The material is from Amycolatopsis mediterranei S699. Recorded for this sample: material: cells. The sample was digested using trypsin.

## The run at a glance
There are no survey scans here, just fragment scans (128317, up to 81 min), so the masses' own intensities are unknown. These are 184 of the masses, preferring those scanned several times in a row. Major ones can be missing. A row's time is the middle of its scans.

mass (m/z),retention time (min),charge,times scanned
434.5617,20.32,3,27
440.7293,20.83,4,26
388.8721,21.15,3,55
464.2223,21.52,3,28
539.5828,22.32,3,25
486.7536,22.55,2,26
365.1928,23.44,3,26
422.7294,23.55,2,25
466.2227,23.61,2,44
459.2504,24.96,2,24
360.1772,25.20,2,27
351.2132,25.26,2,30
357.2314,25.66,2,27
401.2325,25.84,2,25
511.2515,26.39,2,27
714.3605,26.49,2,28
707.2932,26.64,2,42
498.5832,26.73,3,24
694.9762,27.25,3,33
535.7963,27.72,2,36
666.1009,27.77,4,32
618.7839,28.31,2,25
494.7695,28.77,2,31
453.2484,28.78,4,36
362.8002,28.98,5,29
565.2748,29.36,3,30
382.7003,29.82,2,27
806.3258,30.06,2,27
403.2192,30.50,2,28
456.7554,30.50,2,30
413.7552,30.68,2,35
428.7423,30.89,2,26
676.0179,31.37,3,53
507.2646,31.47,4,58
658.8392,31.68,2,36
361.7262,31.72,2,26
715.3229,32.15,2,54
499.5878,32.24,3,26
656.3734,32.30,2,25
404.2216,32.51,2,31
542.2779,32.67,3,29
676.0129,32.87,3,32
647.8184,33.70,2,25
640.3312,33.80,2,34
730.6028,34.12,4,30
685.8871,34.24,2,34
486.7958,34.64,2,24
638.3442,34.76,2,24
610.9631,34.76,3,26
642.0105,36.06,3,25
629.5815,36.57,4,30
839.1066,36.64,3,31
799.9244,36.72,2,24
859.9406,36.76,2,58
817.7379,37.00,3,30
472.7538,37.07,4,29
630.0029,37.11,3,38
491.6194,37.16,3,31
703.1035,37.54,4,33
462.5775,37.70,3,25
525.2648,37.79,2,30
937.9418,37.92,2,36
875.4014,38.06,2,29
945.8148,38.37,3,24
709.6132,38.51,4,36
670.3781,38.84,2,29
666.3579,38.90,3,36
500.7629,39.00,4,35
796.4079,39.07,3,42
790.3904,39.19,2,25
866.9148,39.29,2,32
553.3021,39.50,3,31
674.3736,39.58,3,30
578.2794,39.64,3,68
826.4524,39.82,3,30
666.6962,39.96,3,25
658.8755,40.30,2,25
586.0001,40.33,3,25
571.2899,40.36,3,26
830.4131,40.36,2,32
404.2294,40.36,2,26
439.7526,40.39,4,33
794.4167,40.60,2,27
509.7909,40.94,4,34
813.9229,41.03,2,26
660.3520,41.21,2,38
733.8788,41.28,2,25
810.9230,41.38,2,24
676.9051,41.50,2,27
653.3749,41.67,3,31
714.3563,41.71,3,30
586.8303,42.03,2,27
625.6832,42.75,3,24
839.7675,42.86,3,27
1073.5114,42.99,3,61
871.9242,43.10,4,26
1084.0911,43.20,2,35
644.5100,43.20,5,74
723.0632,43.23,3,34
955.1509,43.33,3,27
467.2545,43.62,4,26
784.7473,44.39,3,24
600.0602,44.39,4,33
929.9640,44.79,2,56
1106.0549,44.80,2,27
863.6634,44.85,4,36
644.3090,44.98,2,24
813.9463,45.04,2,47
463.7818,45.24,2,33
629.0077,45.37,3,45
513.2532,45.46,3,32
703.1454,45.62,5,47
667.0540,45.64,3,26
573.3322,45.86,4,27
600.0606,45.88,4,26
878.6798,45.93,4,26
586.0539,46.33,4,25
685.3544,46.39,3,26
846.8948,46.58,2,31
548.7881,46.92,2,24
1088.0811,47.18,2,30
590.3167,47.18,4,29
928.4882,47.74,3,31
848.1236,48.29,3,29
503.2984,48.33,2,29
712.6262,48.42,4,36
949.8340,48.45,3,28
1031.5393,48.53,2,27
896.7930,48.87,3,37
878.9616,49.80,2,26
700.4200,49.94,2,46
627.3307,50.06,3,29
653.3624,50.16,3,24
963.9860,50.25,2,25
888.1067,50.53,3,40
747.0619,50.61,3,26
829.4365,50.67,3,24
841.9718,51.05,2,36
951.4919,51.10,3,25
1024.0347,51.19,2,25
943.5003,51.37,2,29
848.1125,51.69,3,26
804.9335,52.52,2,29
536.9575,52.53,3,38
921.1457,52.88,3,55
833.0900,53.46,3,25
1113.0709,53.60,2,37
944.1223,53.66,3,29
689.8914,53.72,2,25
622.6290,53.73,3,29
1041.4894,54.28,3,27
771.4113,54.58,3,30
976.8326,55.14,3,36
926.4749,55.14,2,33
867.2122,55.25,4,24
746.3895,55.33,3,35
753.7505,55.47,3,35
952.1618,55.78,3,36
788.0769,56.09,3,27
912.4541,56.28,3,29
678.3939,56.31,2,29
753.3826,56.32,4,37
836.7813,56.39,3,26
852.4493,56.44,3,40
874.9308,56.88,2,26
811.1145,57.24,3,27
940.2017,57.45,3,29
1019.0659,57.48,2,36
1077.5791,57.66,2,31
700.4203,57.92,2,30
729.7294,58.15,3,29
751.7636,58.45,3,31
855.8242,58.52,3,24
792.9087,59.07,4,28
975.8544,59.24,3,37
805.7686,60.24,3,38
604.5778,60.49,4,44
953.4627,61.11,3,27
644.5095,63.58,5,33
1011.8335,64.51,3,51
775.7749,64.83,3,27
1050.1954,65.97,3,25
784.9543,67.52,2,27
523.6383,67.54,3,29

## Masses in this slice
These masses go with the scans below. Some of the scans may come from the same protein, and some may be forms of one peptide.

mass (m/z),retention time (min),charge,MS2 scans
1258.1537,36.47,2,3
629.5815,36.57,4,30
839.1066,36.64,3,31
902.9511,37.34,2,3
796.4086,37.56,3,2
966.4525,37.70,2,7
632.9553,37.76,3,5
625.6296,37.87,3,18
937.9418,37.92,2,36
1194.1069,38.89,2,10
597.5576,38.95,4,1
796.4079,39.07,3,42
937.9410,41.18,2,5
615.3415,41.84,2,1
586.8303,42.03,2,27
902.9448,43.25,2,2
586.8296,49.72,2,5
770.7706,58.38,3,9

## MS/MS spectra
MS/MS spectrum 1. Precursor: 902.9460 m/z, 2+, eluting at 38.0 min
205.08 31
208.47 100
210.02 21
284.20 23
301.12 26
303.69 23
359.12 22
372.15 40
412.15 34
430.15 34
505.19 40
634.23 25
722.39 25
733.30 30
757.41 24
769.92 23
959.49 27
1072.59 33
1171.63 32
Peak identities:
y6: 505.19
y5-H2O: 430.15
b10: 1072.59
y2: 205.08
y8: 733.30
b9: 959.49
internal GAGD: 301.12
y7: 634.23
b7: 757.41
b3: 284.20
y4-H2O: 359.12
Candidate sequences:
1) AVITKDETTIVEGAGDAD (90%)
Source protein: Chaperonin GroEL (groEL, A0A9R0UDX7)

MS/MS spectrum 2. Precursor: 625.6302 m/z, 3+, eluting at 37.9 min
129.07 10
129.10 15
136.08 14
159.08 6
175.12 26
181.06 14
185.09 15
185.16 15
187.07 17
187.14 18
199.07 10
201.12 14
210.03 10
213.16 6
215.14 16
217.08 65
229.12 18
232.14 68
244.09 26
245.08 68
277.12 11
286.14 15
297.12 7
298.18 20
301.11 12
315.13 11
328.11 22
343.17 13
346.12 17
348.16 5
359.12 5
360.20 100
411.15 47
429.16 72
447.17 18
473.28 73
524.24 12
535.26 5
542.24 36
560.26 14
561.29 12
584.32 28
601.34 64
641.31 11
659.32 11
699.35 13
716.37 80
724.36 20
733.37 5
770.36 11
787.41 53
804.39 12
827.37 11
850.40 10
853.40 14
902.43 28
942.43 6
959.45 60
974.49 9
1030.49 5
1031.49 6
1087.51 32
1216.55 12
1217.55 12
Peak identities:
y3: 360.20
y6: 716.37
y4: 473.28
b4-H2O: 429.16
b2: 245.08
y2: 232.14
a2: 217.08
y5: 601.34
y9: 959.45
y7: 787.41
b5-H2O: 542.24
y11: 1087.51
y5-NH3: 584.32
y8: 902.43
y1: 175.12
internal DQ: 244.09
b3-H2O: 328.11
internal VE: 229.12
internal TI-CO: 187.14
b4: 447.17
internal EG: 187.07
b3: 346.12
internal TI: 215.14
internal IV-CO: 185.16
internal VEG: 286.14
internal VE-CO: 201.12
b5: 560.26
y6-NH3: 699.35
y3-NH3: 343.17
y12 13C: 1217.55
internal GAGD: 301.11
y12: 1216.55
internal ADQ: 315.13
b8-H2O: 827.37
b7-H2O: 770.36
b6-H2O: 641.31
b6: 659.32
internal GA: 129.07
internal IV: 213.16
y10 13C: 1031.49
internal EG-CO: 159.08
y9-NH3: 942.43
internal GDAD: 359.12
y11-H2O++: 535.26
y10: 1030.49
Candidate sequences:
1) DETTIVEGAGDADQIQGR (99%)
Source protein: Chaperonin GroEL (groEL, A0A9R0UDX7)

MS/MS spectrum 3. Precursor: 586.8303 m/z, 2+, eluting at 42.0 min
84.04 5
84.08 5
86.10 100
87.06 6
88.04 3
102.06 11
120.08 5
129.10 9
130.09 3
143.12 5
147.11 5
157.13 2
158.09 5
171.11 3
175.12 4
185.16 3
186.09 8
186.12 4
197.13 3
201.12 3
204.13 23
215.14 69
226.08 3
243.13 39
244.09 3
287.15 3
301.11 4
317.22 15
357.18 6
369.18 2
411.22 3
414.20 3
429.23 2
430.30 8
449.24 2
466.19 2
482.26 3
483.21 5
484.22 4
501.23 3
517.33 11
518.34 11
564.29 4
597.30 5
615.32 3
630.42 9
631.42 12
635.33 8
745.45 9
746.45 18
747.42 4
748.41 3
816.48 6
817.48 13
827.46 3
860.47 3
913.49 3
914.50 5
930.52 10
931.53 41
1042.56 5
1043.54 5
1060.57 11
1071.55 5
Peak identities:
Imm-L/I: 86.10
a2: 215.14
b2: 243.13
y2: 204.13
y3: 317.22
y5: 517.33
Imm-E: 102.06
y9: 930.52
y7: 745.45
y1-H2O: 129.10
y6: 630.42
y4: 430.30
internal NA: 186.09
y8: 816.48
b3: 357.18
Imm-N: 87.06
Imm-K-NH3: 84.08
y1: 147.11
Imm-E-H2O: 84.04
internal NA-CO: 158.09
internal LG-CO: 143.12
y2-H2O: 186.12
internal NAD: 301.11
internal LG: 171.11
internal LS: 201.12
internal EN-H2O: 226.08
internal EN: 244.09
y9-NH3: 913.49
Imm-D: 88.04
y1-NH3: 130.09
internal NADL: 414.20
Candidate sequences:
1) LENADLSLLGK (99%)
Source protein: Chaperonin GroEL (groEL, A0A9R0UDX7)

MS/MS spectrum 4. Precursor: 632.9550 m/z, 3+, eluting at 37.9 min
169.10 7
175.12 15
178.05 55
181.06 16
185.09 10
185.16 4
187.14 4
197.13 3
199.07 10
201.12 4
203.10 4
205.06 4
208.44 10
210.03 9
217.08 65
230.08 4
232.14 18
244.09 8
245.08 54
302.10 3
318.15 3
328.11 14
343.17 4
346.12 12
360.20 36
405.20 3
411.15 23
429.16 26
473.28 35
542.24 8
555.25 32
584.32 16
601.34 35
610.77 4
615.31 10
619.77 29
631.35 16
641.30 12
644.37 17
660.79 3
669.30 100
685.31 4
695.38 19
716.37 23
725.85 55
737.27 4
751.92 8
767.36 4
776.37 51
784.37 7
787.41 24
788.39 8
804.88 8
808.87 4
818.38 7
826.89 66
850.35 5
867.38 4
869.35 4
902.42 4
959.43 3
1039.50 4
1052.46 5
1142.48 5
Peak identities: -
Candidate sequences: no confident match

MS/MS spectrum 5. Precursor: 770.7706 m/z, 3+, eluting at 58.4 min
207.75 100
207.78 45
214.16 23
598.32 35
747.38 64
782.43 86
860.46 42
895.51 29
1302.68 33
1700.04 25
Peak identities:
b7: 782.43
y7: 747.38
y8: 860.46
b5: 598.32
y13: 1302.68
b8: 895.51
a2: 214.16
Candidate sequences:
1) (+57.02)-AILQDIAILTGGQVISEDVGLK (20%)
2) AILQD(+57.02)IAILTGGQVISEDVGLK (15%)
The doubt is over which residue is modified.
Source protein: Chaperonin GroEL (groEL, A0A9R0UDX7), if the peptide is right

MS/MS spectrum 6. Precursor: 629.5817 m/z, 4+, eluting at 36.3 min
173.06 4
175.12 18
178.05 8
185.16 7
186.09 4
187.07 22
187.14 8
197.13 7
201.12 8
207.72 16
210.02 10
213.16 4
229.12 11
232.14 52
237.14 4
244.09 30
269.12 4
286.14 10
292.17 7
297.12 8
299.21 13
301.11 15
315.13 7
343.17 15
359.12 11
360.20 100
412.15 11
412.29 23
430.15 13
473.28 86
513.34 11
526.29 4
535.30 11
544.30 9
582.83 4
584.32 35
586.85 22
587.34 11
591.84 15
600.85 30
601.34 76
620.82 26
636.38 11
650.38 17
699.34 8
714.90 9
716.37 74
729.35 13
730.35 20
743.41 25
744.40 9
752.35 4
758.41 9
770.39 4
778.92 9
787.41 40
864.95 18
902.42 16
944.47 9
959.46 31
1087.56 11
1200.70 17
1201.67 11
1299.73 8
Against scan 2, the neutral mass is about 640.43 Da heavier. The peaks in common include scan 2's y2, y3, y4, y5, y6, y7, y8 and y9. Moved by the same mass: that scan's b5 to 1200.70 (b11 here), b6 to 1299.73 (b12 here).
Peak identities:
y3: 360.20
y4: 473.28
y5: 601.34
y6: 716.37
y2: 232.14
y7: 787.41
y5-NH3: 584.32
y9: 959.46
b11++: 600.85
internal DQ: 244.09
b14++: 743.41
b4: 412.29
internal EG: 187.07
b17++: 864.95
y1: 175.12
b11: 1200.70
b12++: 650.38
y8: 902.42
b11-H2O++: 591.84
internal GAGD: 301.11
y3-NH3: 343.17
b3: 299.21
internal GDAD: 359.12
b5: 513.34
internal VE: 229.12
b10-H2O++: 535.30
internal VEG: 286.14
b13++: 714.90
b10++: 544.30
b15++: 778.92
b12: 1299.73
y6-NH3: 699.34
internal VE-CO: 201.12
internal ADQ: 315.13
internal VI-CO: 185.16
internal GD: 173.06
internal VI: 213.16
y4++: 237.14
internal QG: 186.09
y7-NH3: 770.39
Candidate sequences:
1) KAVITKDETTIVEGAGDADQIQGR (99%)
Source protein: Chaperonin GroEL (groEL, A0A9R0UDX7)

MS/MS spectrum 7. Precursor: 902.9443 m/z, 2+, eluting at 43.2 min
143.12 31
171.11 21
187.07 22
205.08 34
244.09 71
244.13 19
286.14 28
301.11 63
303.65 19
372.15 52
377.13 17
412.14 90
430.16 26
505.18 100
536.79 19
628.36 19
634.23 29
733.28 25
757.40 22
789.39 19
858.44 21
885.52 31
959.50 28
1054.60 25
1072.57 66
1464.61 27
The same precursor as scan 1, but 5 min later. Recurring here: that scan's b7, b9, b10, y2, y6, y7 and y8.
Peak identities:
y6: 505.18
internal AGD: 244.09
b10: 1072.57
internal GAGD: 301.11
y2: 205.08
a2: 143.12
y7: 634.23
b9: 959.50
internal VEG: 286.14
y5-H2O: 430.16
b10-H2O: 1054.60
y8: 733.28
b7: 757.40
y2-H2O: 187.07
b2: 171.11
b8: 858.44
b10++: 536.79
b6: 628.36
internal KD: 244.13
y4: 377.13
Candidate sequences:
1) AVITKDETTIVEGAGDAD (99%)
Source protein: Chaperonin GroEL (groEL, A0A9R0UDX7)

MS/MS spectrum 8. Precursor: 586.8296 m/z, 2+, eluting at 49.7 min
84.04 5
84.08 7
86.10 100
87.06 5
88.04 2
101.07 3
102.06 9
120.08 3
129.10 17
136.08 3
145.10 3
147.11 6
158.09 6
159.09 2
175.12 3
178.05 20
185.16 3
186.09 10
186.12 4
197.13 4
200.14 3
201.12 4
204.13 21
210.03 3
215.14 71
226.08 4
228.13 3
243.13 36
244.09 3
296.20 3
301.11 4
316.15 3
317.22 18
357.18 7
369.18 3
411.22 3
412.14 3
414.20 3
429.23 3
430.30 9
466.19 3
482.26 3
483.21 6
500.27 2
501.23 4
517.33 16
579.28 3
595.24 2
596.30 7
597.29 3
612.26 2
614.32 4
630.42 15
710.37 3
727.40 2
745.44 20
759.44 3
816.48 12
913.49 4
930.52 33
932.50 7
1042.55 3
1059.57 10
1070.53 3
The same precursor as scan 3, but 8 min later. Recurring here: that scan's y2, y3, y4, y5, y6, y7, y8 and y9.
Peak identities:
Imm-L/I: 86.10
a2: 215.14
b2: 243.13
y9: 930.52
y2: 204.13
y7: 745.44
y3: 317.22
y1-H2O: 129.10
y5: 517.33
y6: 630.42
y8: 816.48
internal NA: 186.09
y10: 1059.57
y4: 430.30
Imm-E: 102.06
b3: 357.18
Imm-K-NH3: 84.08
y1: 147.11
internal NA-CO: 158.09
Imm-E-H2O: 84.04
Imm-N: 87.06
internal NAD: 301.11
y2-H2O: 186.12
internal LS: 201.12
y9-NH3: 913.49
internal EN-H2O: 226.08
internal EN: 244.09
y10-NH3: 1042.55
internal NADL: 414.20
internal DLSL: 429.23
internal DLS: 316.15
Imm-D: 88.04
Candidate sequences:
1) LENADLSLLGK (99%)
Source protein: Chaperonin GroEL (groEL, A0A9R0UDX7)

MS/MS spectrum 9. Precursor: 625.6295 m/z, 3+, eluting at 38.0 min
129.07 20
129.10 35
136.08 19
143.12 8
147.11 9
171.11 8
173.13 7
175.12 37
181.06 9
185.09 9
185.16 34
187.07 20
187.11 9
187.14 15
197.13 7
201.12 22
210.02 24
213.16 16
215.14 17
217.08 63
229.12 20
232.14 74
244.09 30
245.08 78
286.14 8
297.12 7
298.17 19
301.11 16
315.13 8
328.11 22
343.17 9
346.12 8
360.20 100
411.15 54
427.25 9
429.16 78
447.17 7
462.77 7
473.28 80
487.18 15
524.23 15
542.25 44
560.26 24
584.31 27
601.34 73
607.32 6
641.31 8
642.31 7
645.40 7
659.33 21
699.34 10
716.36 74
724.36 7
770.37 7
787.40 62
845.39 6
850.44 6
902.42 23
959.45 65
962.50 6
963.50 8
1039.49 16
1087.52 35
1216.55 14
Same precursor as scan 2 and at about the same time. Recurring here: that scan's y4, y5, y6, y7, y8, y9, y11 and y12.
Peak identities:
y3: 360.20
y4: 473.28
b4-H2O: 429.16
b2: 245.08
y6: 716.36
y2: 232.14
y5: 601.34
y9: 959.45
a2: 217.08
y7: 787.40
b5-H2O: 542.25
y1: 175.12
y11: 1087.52
internal IV-CO: 185.16
internal DQ: 244.09
y5-NH3: 584.31
b5: 560.26
y8: 902.42
b3-H2O: 328.11
internal VE-CO: 201.12
b6: 659.33
internal GA: 129.07
internal VE: 229.12
internal EG: 187.07
internal TI: 215.14
internal IV: 213.16
internal GAGD: 301.11
internal TI-CO: 187.14
y12: 1216.55
y6-NH3: 699.34
y3-NH3: 343.17
internal VEG: 286.14
b3: 346.12
internal ADQ: 315.13
b6-H2O: 641.31
internal TI-H2O: 197.13
b7-H2O: 770.37
b4: 447.17
b8: 845.39
Candidate sequences:
1) DETTIVEGAGDADQIQGR (99%)
Source protein: Chaperonin GroEL (groEL, A0A9R0UDX7)

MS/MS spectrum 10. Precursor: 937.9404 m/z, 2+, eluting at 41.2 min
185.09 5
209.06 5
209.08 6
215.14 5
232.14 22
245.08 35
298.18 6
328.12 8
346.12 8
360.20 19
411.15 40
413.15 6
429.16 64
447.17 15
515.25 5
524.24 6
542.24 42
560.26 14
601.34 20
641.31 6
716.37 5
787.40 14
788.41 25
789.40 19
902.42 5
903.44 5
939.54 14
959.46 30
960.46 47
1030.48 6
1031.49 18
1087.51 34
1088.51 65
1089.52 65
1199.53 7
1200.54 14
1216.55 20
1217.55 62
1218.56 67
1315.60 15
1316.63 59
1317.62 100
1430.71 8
The same neutral mass as scan 9, in a different charge state, but 3 min later. The peaks in common include that scan's y3, y5, y6, y7, y8, y9, y11 and y12.
Peak identities:
b4-H2O: 429.16
b5-H2O: 542.24
b2: 245.08
y11: 1087.51
y9: 959.46
y2: 232.14
y5: 601.34
y12: 1216.55
y3: 360.20
y13: 1315.60
b4: 447.17
y7: 787.40
b5: 560.26
b3-H2O: 328.12
b3: 346.12
y12-NH3: 1199.53
b6-H2O: 641.31
y10: 1030.48
y6: 716.37
y8: 902.42
Candidate sequences:
1) DETTIVEGAGDADQIQGR (99%)
Source protein: Chaperonin GroEL (groEL, A0A9R0UDX7)

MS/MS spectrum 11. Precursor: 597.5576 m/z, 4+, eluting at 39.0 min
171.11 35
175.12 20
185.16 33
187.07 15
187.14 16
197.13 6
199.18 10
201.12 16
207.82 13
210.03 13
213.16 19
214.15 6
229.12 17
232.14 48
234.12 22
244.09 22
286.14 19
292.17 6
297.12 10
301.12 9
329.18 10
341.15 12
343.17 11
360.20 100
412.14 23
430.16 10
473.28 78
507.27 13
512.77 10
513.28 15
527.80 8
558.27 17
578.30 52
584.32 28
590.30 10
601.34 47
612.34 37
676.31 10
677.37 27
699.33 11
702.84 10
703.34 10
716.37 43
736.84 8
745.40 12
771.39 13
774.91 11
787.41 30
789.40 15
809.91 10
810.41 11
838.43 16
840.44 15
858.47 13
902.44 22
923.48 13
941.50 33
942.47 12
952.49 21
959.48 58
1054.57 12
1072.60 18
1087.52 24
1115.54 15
Against scan 6, the neutral mass is about 128.10 Da lighter. The peaks in common include that scan's y1, y2, y3, y4, y5, y6, y7 and y8. Shifted by that mass: that scan's b3 to 171.11 (b2 here), b11 to 1072.60 (b10 here).
Peak identities:
y3: 360.20
y4: 473.28
y2: 232.14
y5: 601.34
y6: 716.37
b2: 171.11
b9-H2O: 941.50
internal VI-CO: 185.16
y7: 787.41
y5-NH3: 584.32
y11: 1087.52
y8: 902.44
internal DQ: 244.09
y1: 175.12
internal VEG: 286.14
internal VI: 213.16
b10: 1072.60
internal VE: 229.12
internal VE-CO: 201.12
internal EG: 187.07
b8-H2O: 840.44
b8: 858.47
b9-NH3: 942.47
b10-H2O: 1054.57
y3-NH3: 343.17
y6-NH3: 699.33
internal DADQ: 430.16
internal GAGD: 301.12
b10-H2O++: 527.80
Candidate sequences:
1) AVITKDETTIVEGAGDADQIQGR (99%)
Source protein: Chaperonin GroEL (groEL, A0A9R0UDX7)
Probably co-isolated: RVEQVPENYVAANFR (3+, m/z 597.97): y4 507.27, b4 513.28, y5 578.30, b5 612.34, y6 677.37, b8 952.49, b9 1115.54

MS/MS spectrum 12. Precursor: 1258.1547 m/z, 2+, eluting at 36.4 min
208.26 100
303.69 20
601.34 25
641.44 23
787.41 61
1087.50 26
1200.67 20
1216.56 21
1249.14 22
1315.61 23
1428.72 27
Against scan 11, the neutral mass is about 128.09 Da heavier. The peaks in common include that scan's y5, y7 and y11. Moved by the same mass: that scan's b10 to 1200.67 (b11 here).
Peak identities:
y7: 787.41
y14: 1428.72
y11: 1087.50
y5: 601.34
y13: 1315.61
b6: 641.44
precursor-H2O++: 1249.14
y12: 1216.56
b11: 1200.67
Candidate sequences:
1) KAVITKDETTIVEGAGDADQIQGR (90%)
Source protein: Chaperonin GroEL (groEL, A0A9R0UDX7)

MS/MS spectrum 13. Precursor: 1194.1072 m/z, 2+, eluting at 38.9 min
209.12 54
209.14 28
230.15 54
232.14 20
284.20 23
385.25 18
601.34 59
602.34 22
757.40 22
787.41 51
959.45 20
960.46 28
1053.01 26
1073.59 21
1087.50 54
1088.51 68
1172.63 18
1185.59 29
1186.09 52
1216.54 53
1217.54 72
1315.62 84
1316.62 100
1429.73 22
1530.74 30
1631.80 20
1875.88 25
Same neutral mass as scan 11, in a different charge state and at about the same time. Shared peaks include scan 11's y2, y5, y7 and y11.
Peak identities:
y13 13C: 1316.62
y13: 1315.62
y12 13C: 1217.54
y11 13C: 1088.51
y5: 601.34
internal TK: 230.15
y11: 1087.50
y12: 1216.54
precursor-NH3++ 13C: 1186.09
y7: 787.41
precursor-NH3++: 1185.59
b3: 284.20
b7: 757.40
y9: 959.45
y2: 232.14
b4: 385.25
Candidate sequences:
1) AVITKDETTIVEGAGDADQIQGR (90%)
Source protein: Chaperonin GroEL (groEL, A0A9R0UDX7)

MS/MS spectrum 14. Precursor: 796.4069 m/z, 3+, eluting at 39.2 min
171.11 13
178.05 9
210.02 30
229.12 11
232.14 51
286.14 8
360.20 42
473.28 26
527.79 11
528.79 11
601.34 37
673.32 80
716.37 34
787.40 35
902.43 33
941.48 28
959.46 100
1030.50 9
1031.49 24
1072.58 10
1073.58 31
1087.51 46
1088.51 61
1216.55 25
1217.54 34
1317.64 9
The same neutral mass as scan 13, in a different charge state and at about the same time. Recurring here: scan 13's y2, y5, y7, y9, y11 and y12.
Peak identities:
y9: 959.46
y11 13C: 1088.51
y2: 232.14
y11: 1087.51
y3: 360.20
y5: 601.34
y7: 787.40
y12 13C: 1217.54
y6: 716.37
y8: 902.43
b9-H2O: 941.48
y4: 473.28
y12: 1216.55
b2: 171.11
b10-H2O++: 527.79
internal VE: 229.12
b10: 1072.58
y10: 1030.50
internal VEG: 286.14
Candidate sequences:
1) AVITKDETTIVEGAGDADQIQGR (99%)
Source protein: Chaperonin GroEL (groEL, A0A9R0UDX7)

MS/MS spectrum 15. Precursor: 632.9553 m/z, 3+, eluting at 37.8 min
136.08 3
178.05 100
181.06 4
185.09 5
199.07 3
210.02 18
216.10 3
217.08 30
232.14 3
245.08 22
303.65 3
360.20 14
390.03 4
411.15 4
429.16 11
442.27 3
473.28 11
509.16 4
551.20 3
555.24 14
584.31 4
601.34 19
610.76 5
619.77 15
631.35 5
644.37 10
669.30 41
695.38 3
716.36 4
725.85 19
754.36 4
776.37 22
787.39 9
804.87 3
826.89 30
Against scan 2, this peptide measures about 21.98 Da heavier. The peaks in common include scan 2's b2, y2, y3, y4, y5, y6 and y7.
Peak identities:
y13++: 669.30
y16++: 826.89
a2: 217.08
b2: 245.08
y15++: 776.37
y5: 601.34
y14++: 725.85
y12++: 619.77
y11++: 555.24
y3: 360.20
y4: 473.28
b4-H2O: 429.16
y7: 787.39
y12-H2O++: 610.76
y6: 716.36
y5-NH3: 584.31
y2: 232.14
Candidate sequences:
1) DETTIVEGAGDADQIQGR, carrying a sodium ion in place of a proton (+21.982 Da) at an undetermined site (90%)
Source protein: Chaperonin GroEL (groEL, A0A9R0UDX7)

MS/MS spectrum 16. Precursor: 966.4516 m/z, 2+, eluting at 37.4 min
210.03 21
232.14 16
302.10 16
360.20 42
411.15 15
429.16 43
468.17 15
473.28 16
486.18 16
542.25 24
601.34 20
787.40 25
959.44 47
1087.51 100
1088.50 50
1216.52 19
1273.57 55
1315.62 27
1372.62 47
Relative to scan 2, the neutral mass is about 57.02 Da heavier. Recurring here: scan 2's y2, y3, y4, y5, y7, y9 and y11. Shifted by that mass: scan 2's y12 to 1273.57.
Peak identities:
y11: 1087.51
y12: 1273.57
y13: 1372.62
y9: 959.44
b4-H2O: 429.16
y3: 360.20
y7: 787.40
b5-H2O: 542.25
y5: 601.34
b12: 1216.52
y4: 473.28
y2: 232.14
internal DAD: 302.10
Candidate sequences:
1) DETTIVE(+57.02)GAGDADQIQGR (70%)
Source protein: Chaperonin GroEL (groEL, A0A9R0UDX7), if the peptide is right

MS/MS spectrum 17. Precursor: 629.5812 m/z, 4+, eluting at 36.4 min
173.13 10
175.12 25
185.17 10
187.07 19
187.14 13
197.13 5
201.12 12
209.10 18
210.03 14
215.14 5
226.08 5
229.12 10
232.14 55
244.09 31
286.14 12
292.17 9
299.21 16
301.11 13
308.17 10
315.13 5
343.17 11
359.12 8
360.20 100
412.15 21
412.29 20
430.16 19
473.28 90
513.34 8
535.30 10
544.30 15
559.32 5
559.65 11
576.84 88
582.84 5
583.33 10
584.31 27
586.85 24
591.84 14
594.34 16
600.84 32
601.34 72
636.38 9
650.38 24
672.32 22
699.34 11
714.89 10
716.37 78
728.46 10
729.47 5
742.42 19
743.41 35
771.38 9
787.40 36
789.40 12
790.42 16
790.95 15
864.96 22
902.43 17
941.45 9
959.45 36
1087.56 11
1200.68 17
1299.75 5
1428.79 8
Same neutral mass as scan 12, in a different charge state and at about the same time. The peaks in common include that scan's b11, y5 and y7.
Peak identities:
y3: 360.20
y4: 473.28
y6: 716.37
y5: 601.34
y2: 232.14
y7: 787.40
y9: 959.45
b14++: 743.41
b11++: 600.84
internal DQ: 244.09
y5-NH3: 584.31
y1: 175.12
b12++: 650.38
b17++: 864.96
b4: 412.29
internal DADQ: 430.16
internal EG: 187.07
y8: 902.43
b11: 1200.68
b3: 299.21
b10++: 544.30
b11-H2O++: 591.84
internal GAGD: 301.11
internal IT-CO: 187.14
internal VE-CO: 201.12
internal VEG: 286.14
y6-NH3: 699.34
y3-NH3: 343.17
internal VE: 229.12
b10-H2O++: 535.30
b13++: 714.89
y9-H2O: 941.45
b5: 513.34
internal GDAD: 359.12
b13: 1428.79
internal IT-H2O: 197.13
b12: 1299.75
internal IT: 215.14
internal ADQ: 315.13
Candidate sequences:
1) KAVITKDETTIVEGAGDADQIQGR (99%)
Source protein: Chaperonin GroEL (groEL, A0A9R0UDX7)

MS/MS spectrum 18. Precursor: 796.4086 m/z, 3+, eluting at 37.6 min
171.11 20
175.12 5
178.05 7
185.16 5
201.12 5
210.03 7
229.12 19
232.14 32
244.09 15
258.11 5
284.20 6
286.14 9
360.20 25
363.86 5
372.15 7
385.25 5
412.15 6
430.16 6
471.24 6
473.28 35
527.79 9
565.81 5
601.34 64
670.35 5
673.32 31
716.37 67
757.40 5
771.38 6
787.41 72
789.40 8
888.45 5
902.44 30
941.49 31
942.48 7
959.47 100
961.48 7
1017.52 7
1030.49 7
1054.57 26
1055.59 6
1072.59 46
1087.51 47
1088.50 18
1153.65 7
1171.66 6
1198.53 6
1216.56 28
Same neutral mass as scan 11, in a different charge state. The peaks in common include scan 11's y2, y3, y4, y5, y6, y7, y8 and y11.
Peak identities:
y9: 959.47
y7: 787.41
y6: 716.37
y5: 601.34
y11: 1087.51
b10: 1072.59
y4: 473.28
y2: 232.14
b9-H2O: 941.49
y8: 902.44
y12: 1216.56
b10-H2O: 1054.57
y3: 360.20
b2: 171.11
internal VE: 229.12
internal DQ: 244.09
internal VEG: 286.14
b10-H2O++: 527.79
y10: 1030.49
b9-NH3: 942.48
b11-H2O: 1153.65
internal DADQ: 430.16
b9-H2O++: 471.24
b3: 284.20
y12-H2O: 1198.53
b11: 1171.66
b4: 385.25
y1: 175.12
b13-H2O++: 670.35
internal VE-CO: 201.12
b7: 757.40
internal EGA: 258.11
Candidate sequences:
1) AVITKDETTIVEGAGDADQIQGR (99%)
Source protein: Chaperonin GroEL (groEL, A0A9R0UDX7)

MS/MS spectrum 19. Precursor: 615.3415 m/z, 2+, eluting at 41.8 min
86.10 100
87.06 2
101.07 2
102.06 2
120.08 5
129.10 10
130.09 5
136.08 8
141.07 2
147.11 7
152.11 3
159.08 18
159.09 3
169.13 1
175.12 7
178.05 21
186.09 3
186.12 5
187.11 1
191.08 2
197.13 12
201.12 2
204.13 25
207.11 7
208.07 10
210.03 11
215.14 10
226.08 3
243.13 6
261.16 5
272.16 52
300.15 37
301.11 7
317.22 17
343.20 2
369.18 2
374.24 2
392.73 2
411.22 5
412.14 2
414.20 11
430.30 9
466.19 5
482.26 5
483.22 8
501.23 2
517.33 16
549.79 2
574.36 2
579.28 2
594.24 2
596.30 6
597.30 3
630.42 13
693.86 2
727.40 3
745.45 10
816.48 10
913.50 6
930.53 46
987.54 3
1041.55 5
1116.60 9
Against scan 3, the neutral mass is about 57.02 Da heavier. Shared peaks include that scan's y2, y3, y4, y5, y6, y7, y8 and y9. Moved by the same mass: scan 3's b2 to 300.15, b3 to 414.20.
Peak identities:
Imm-L/I: 86.10
a2: 272.16
y9: 930.53
b2: 300.15
y2: 204.13
y3: 317.22
y5: 517.33
y6: 630.42
b3: 414.20
y8: 816.48
y7: 745.45
y1-H2O: 129.10
y4: 430.30
y10: 1116.60
internal E(+57.02)N: 301.11
y1: 147.11
y9-NH3: 913.50
y2-H2O: 186.12
y1-NH3: 130.09
internal NA: 186.09
y10-H2O++: 549.79
internal LS: 201.12
Imm-N: 87.06
y2-NH3: 187.11
Candidate sequences:
1) LE(+57.02)NADLSLLGK (65%)
2) (+57.02)-LENADLSLLGK (10%)
The doubt is over which residue is modified.
Source protein: Chaperonin GroEL (groEL, A0A9R0UDX7), if the peptide is right

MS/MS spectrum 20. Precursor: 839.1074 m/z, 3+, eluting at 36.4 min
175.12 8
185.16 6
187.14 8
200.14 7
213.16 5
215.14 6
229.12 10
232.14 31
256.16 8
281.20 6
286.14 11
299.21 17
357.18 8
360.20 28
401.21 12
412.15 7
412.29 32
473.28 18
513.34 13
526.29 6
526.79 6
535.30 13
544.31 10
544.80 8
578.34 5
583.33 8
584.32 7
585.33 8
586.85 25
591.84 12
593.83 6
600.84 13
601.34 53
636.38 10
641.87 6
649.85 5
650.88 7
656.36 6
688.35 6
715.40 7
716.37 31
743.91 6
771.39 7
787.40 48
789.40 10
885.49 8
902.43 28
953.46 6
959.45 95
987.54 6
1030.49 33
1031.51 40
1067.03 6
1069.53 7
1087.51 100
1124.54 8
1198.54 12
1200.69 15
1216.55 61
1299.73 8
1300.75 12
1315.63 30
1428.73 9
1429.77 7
Same neutral mass as scan 6, at another charge and at about the same time. The peaks in common include that scan's y2, y3, y4, y5, y6, y7, y8 and y9.
Peak identities:
y11: 1087.51
y9: 959.45
y12: 1216.55
y5: 601.34
y7: 787.40
y10: 1030.49
b4: 412.29
y6: 716.37
y2: 232.14
y13: 1315.63
y8: 902.43
y3: 360.20
y4: 473.28
b3: 299.21
b11: 1200.69
b11++: 600.84
b5: 513.34
b10-H2O++: 535.30
y12-H2O: 1198.54
b11-H2O++: 591.84
internal VEG: 286.14
internal VE: 229.12
y1: 175.12
internal DQI: 357.18
internal IT-CO: 187.14
y5-NH3: 584.32
b2: 200.14
internal IT: 215.14
b3-H2O: 281.20
internal VI-CO: 185.16
b12-NH3++: 641.87
internal VI: 213.16
Candidate sequences:
1) KAVITKDETTIVEGAGDADQIQGR (99%)
Source protein: Chaperonin GroEL (groEL, A0A9R0UDX7)

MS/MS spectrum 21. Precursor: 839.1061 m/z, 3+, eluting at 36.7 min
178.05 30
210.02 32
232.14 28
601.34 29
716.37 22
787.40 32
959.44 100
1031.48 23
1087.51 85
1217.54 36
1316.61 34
Same neutral mass as scan 17, in a different charge state and at about the same time. The peaks in common include scan 17's y2, y5, y6, y7 and y9.
Peak identities:
y9: 959.44
y11: 1087.51
y7: 787.40
y5: 601.34
y2: 232.14
y6: 716.37
Candidate sequences:
1) KAVITKDETTIVEGAGDADQIQGR (90%)
Source protein: Chaperonin GroEL (groEL, A0A9R0UDX7)

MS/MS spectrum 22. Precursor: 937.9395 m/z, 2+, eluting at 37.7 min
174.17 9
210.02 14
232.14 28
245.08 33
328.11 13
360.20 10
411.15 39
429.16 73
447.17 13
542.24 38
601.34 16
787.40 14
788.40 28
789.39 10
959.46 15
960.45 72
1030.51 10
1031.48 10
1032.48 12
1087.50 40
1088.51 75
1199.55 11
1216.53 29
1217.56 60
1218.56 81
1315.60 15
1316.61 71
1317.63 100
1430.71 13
Same precursor as scan 10, but 4 min earlier. The peaks in common include that scan's y2, y3, y5, y7, y9, y11, y12 and y13.
Peak identities:
b4-H2O: 429.16
y11: 1087.50
b5-H2O: 542.24
b2: 245.08
y12: 1216.53
y2: 232.14
y5: 601.34
y9: 959.46
y13: 1315.60
y7: 787.40
b4: 447.17
b3-H2O: 328.11
y12-NH3: 1199.55
y3: 360.20
y10: 1030.51
Candidate sequences:
1) DETTIVEGAGDADQIQGR (99%)
Source protein: Chaperonin GroEL (groEL, A0A9R0UDX7)

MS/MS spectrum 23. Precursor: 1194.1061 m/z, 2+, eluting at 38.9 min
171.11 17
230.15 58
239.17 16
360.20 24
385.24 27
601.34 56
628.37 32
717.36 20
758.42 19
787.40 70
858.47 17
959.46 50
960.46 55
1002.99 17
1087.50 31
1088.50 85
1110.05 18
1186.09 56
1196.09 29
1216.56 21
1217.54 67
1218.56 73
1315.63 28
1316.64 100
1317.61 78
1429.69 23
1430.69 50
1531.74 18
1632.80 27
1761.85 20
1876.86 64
Same neutral mass as scan 14, in a different charge state and at about the same time. Shared peaks include that scan's b2, y3, y5, y7, y9, y11 and y12.
Peak identities:
y7: 787.40
y5: 601.34
y9 13C: 960.46
y9: 959.46
b6: 628.37
y11: 1087.50
y13: 1315.63
b4: 385.24
y3: 360.20
y12: 1216.56
b8: 858.47
b2: 171.11
Candidate sequences:
1) AVITKDETTIVEGAGDADQIQGR (99%)
Source protein: Chaperonin GroEL (groEL, A0A9R0UDX7)

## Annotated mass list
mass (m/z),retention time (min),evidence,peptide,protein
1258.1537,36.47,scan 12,KAVITKDETTIVEGAGDADQIQGR,groEL
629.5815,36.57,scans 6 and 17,KAVITKDETTIVEGAGDADQIQGR,groEL
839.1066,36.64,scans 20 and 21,KAVITKDETTIVEGAGDADQIQGR,groEL
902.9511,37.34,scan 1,AVITKDETTIVEGAGDAD,groEL
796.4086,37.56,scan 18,AVITKDETTIVEGAGDADQIQGR,groEL
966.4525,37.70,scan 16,DETTIVE(+57.02)GAGDADQIQGR (uncertain),"groEL, if the peptide is right"
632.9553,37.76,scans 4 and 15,DETTIVEGAGDADQIQGR with a sodium ion in place of a proton (+21.982 Da); the site is not settled,groEL
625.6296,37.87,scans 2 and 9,DETTIVEGAGDADQIQGR,groEL
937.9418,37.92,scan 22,DETTIVEGAGDADQIQGR,groEL
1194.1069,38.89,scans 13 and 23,AVITKDETTIVEGAGDADQIQGR,groEL
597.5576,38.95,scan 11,AVITKDETTIVEGAGDADQIQGR,groEL
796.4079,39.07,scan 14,AVITKDETTIVEGAGDADQIQGR,groEL
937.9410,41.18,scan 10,DETTIVEGAGDADQIQGR,groEL
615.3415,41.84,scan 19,LE(+57.02)NADLSLLGK (uncertain),"groEL, if the peptide is right"
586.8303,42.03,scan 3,LENADLSLLGK,groEL
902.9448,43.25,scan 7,AVITKDETTIVEGAGDAD,groEL
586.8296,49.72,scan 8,LENADLSLLGK,groEL
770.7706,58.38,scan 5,(+57.02)-AILQDIAILTGGQVISEDVGLK (only a guess),"groEL, if the peptide is right"

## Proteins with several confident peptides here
- Scans 1, 2, 3, 6, 7, 8, 9, 10, 11, 12, 13, 14, 15, 17, 18, 20, 21, 22 and 23: 5 peptides of Chaperonin GroEL (groEL, A0A9R0UDX7). These scans cover residues 307-317 and 320-343 of its 542 residues. Scans 5, 16 and 19 may belong here too.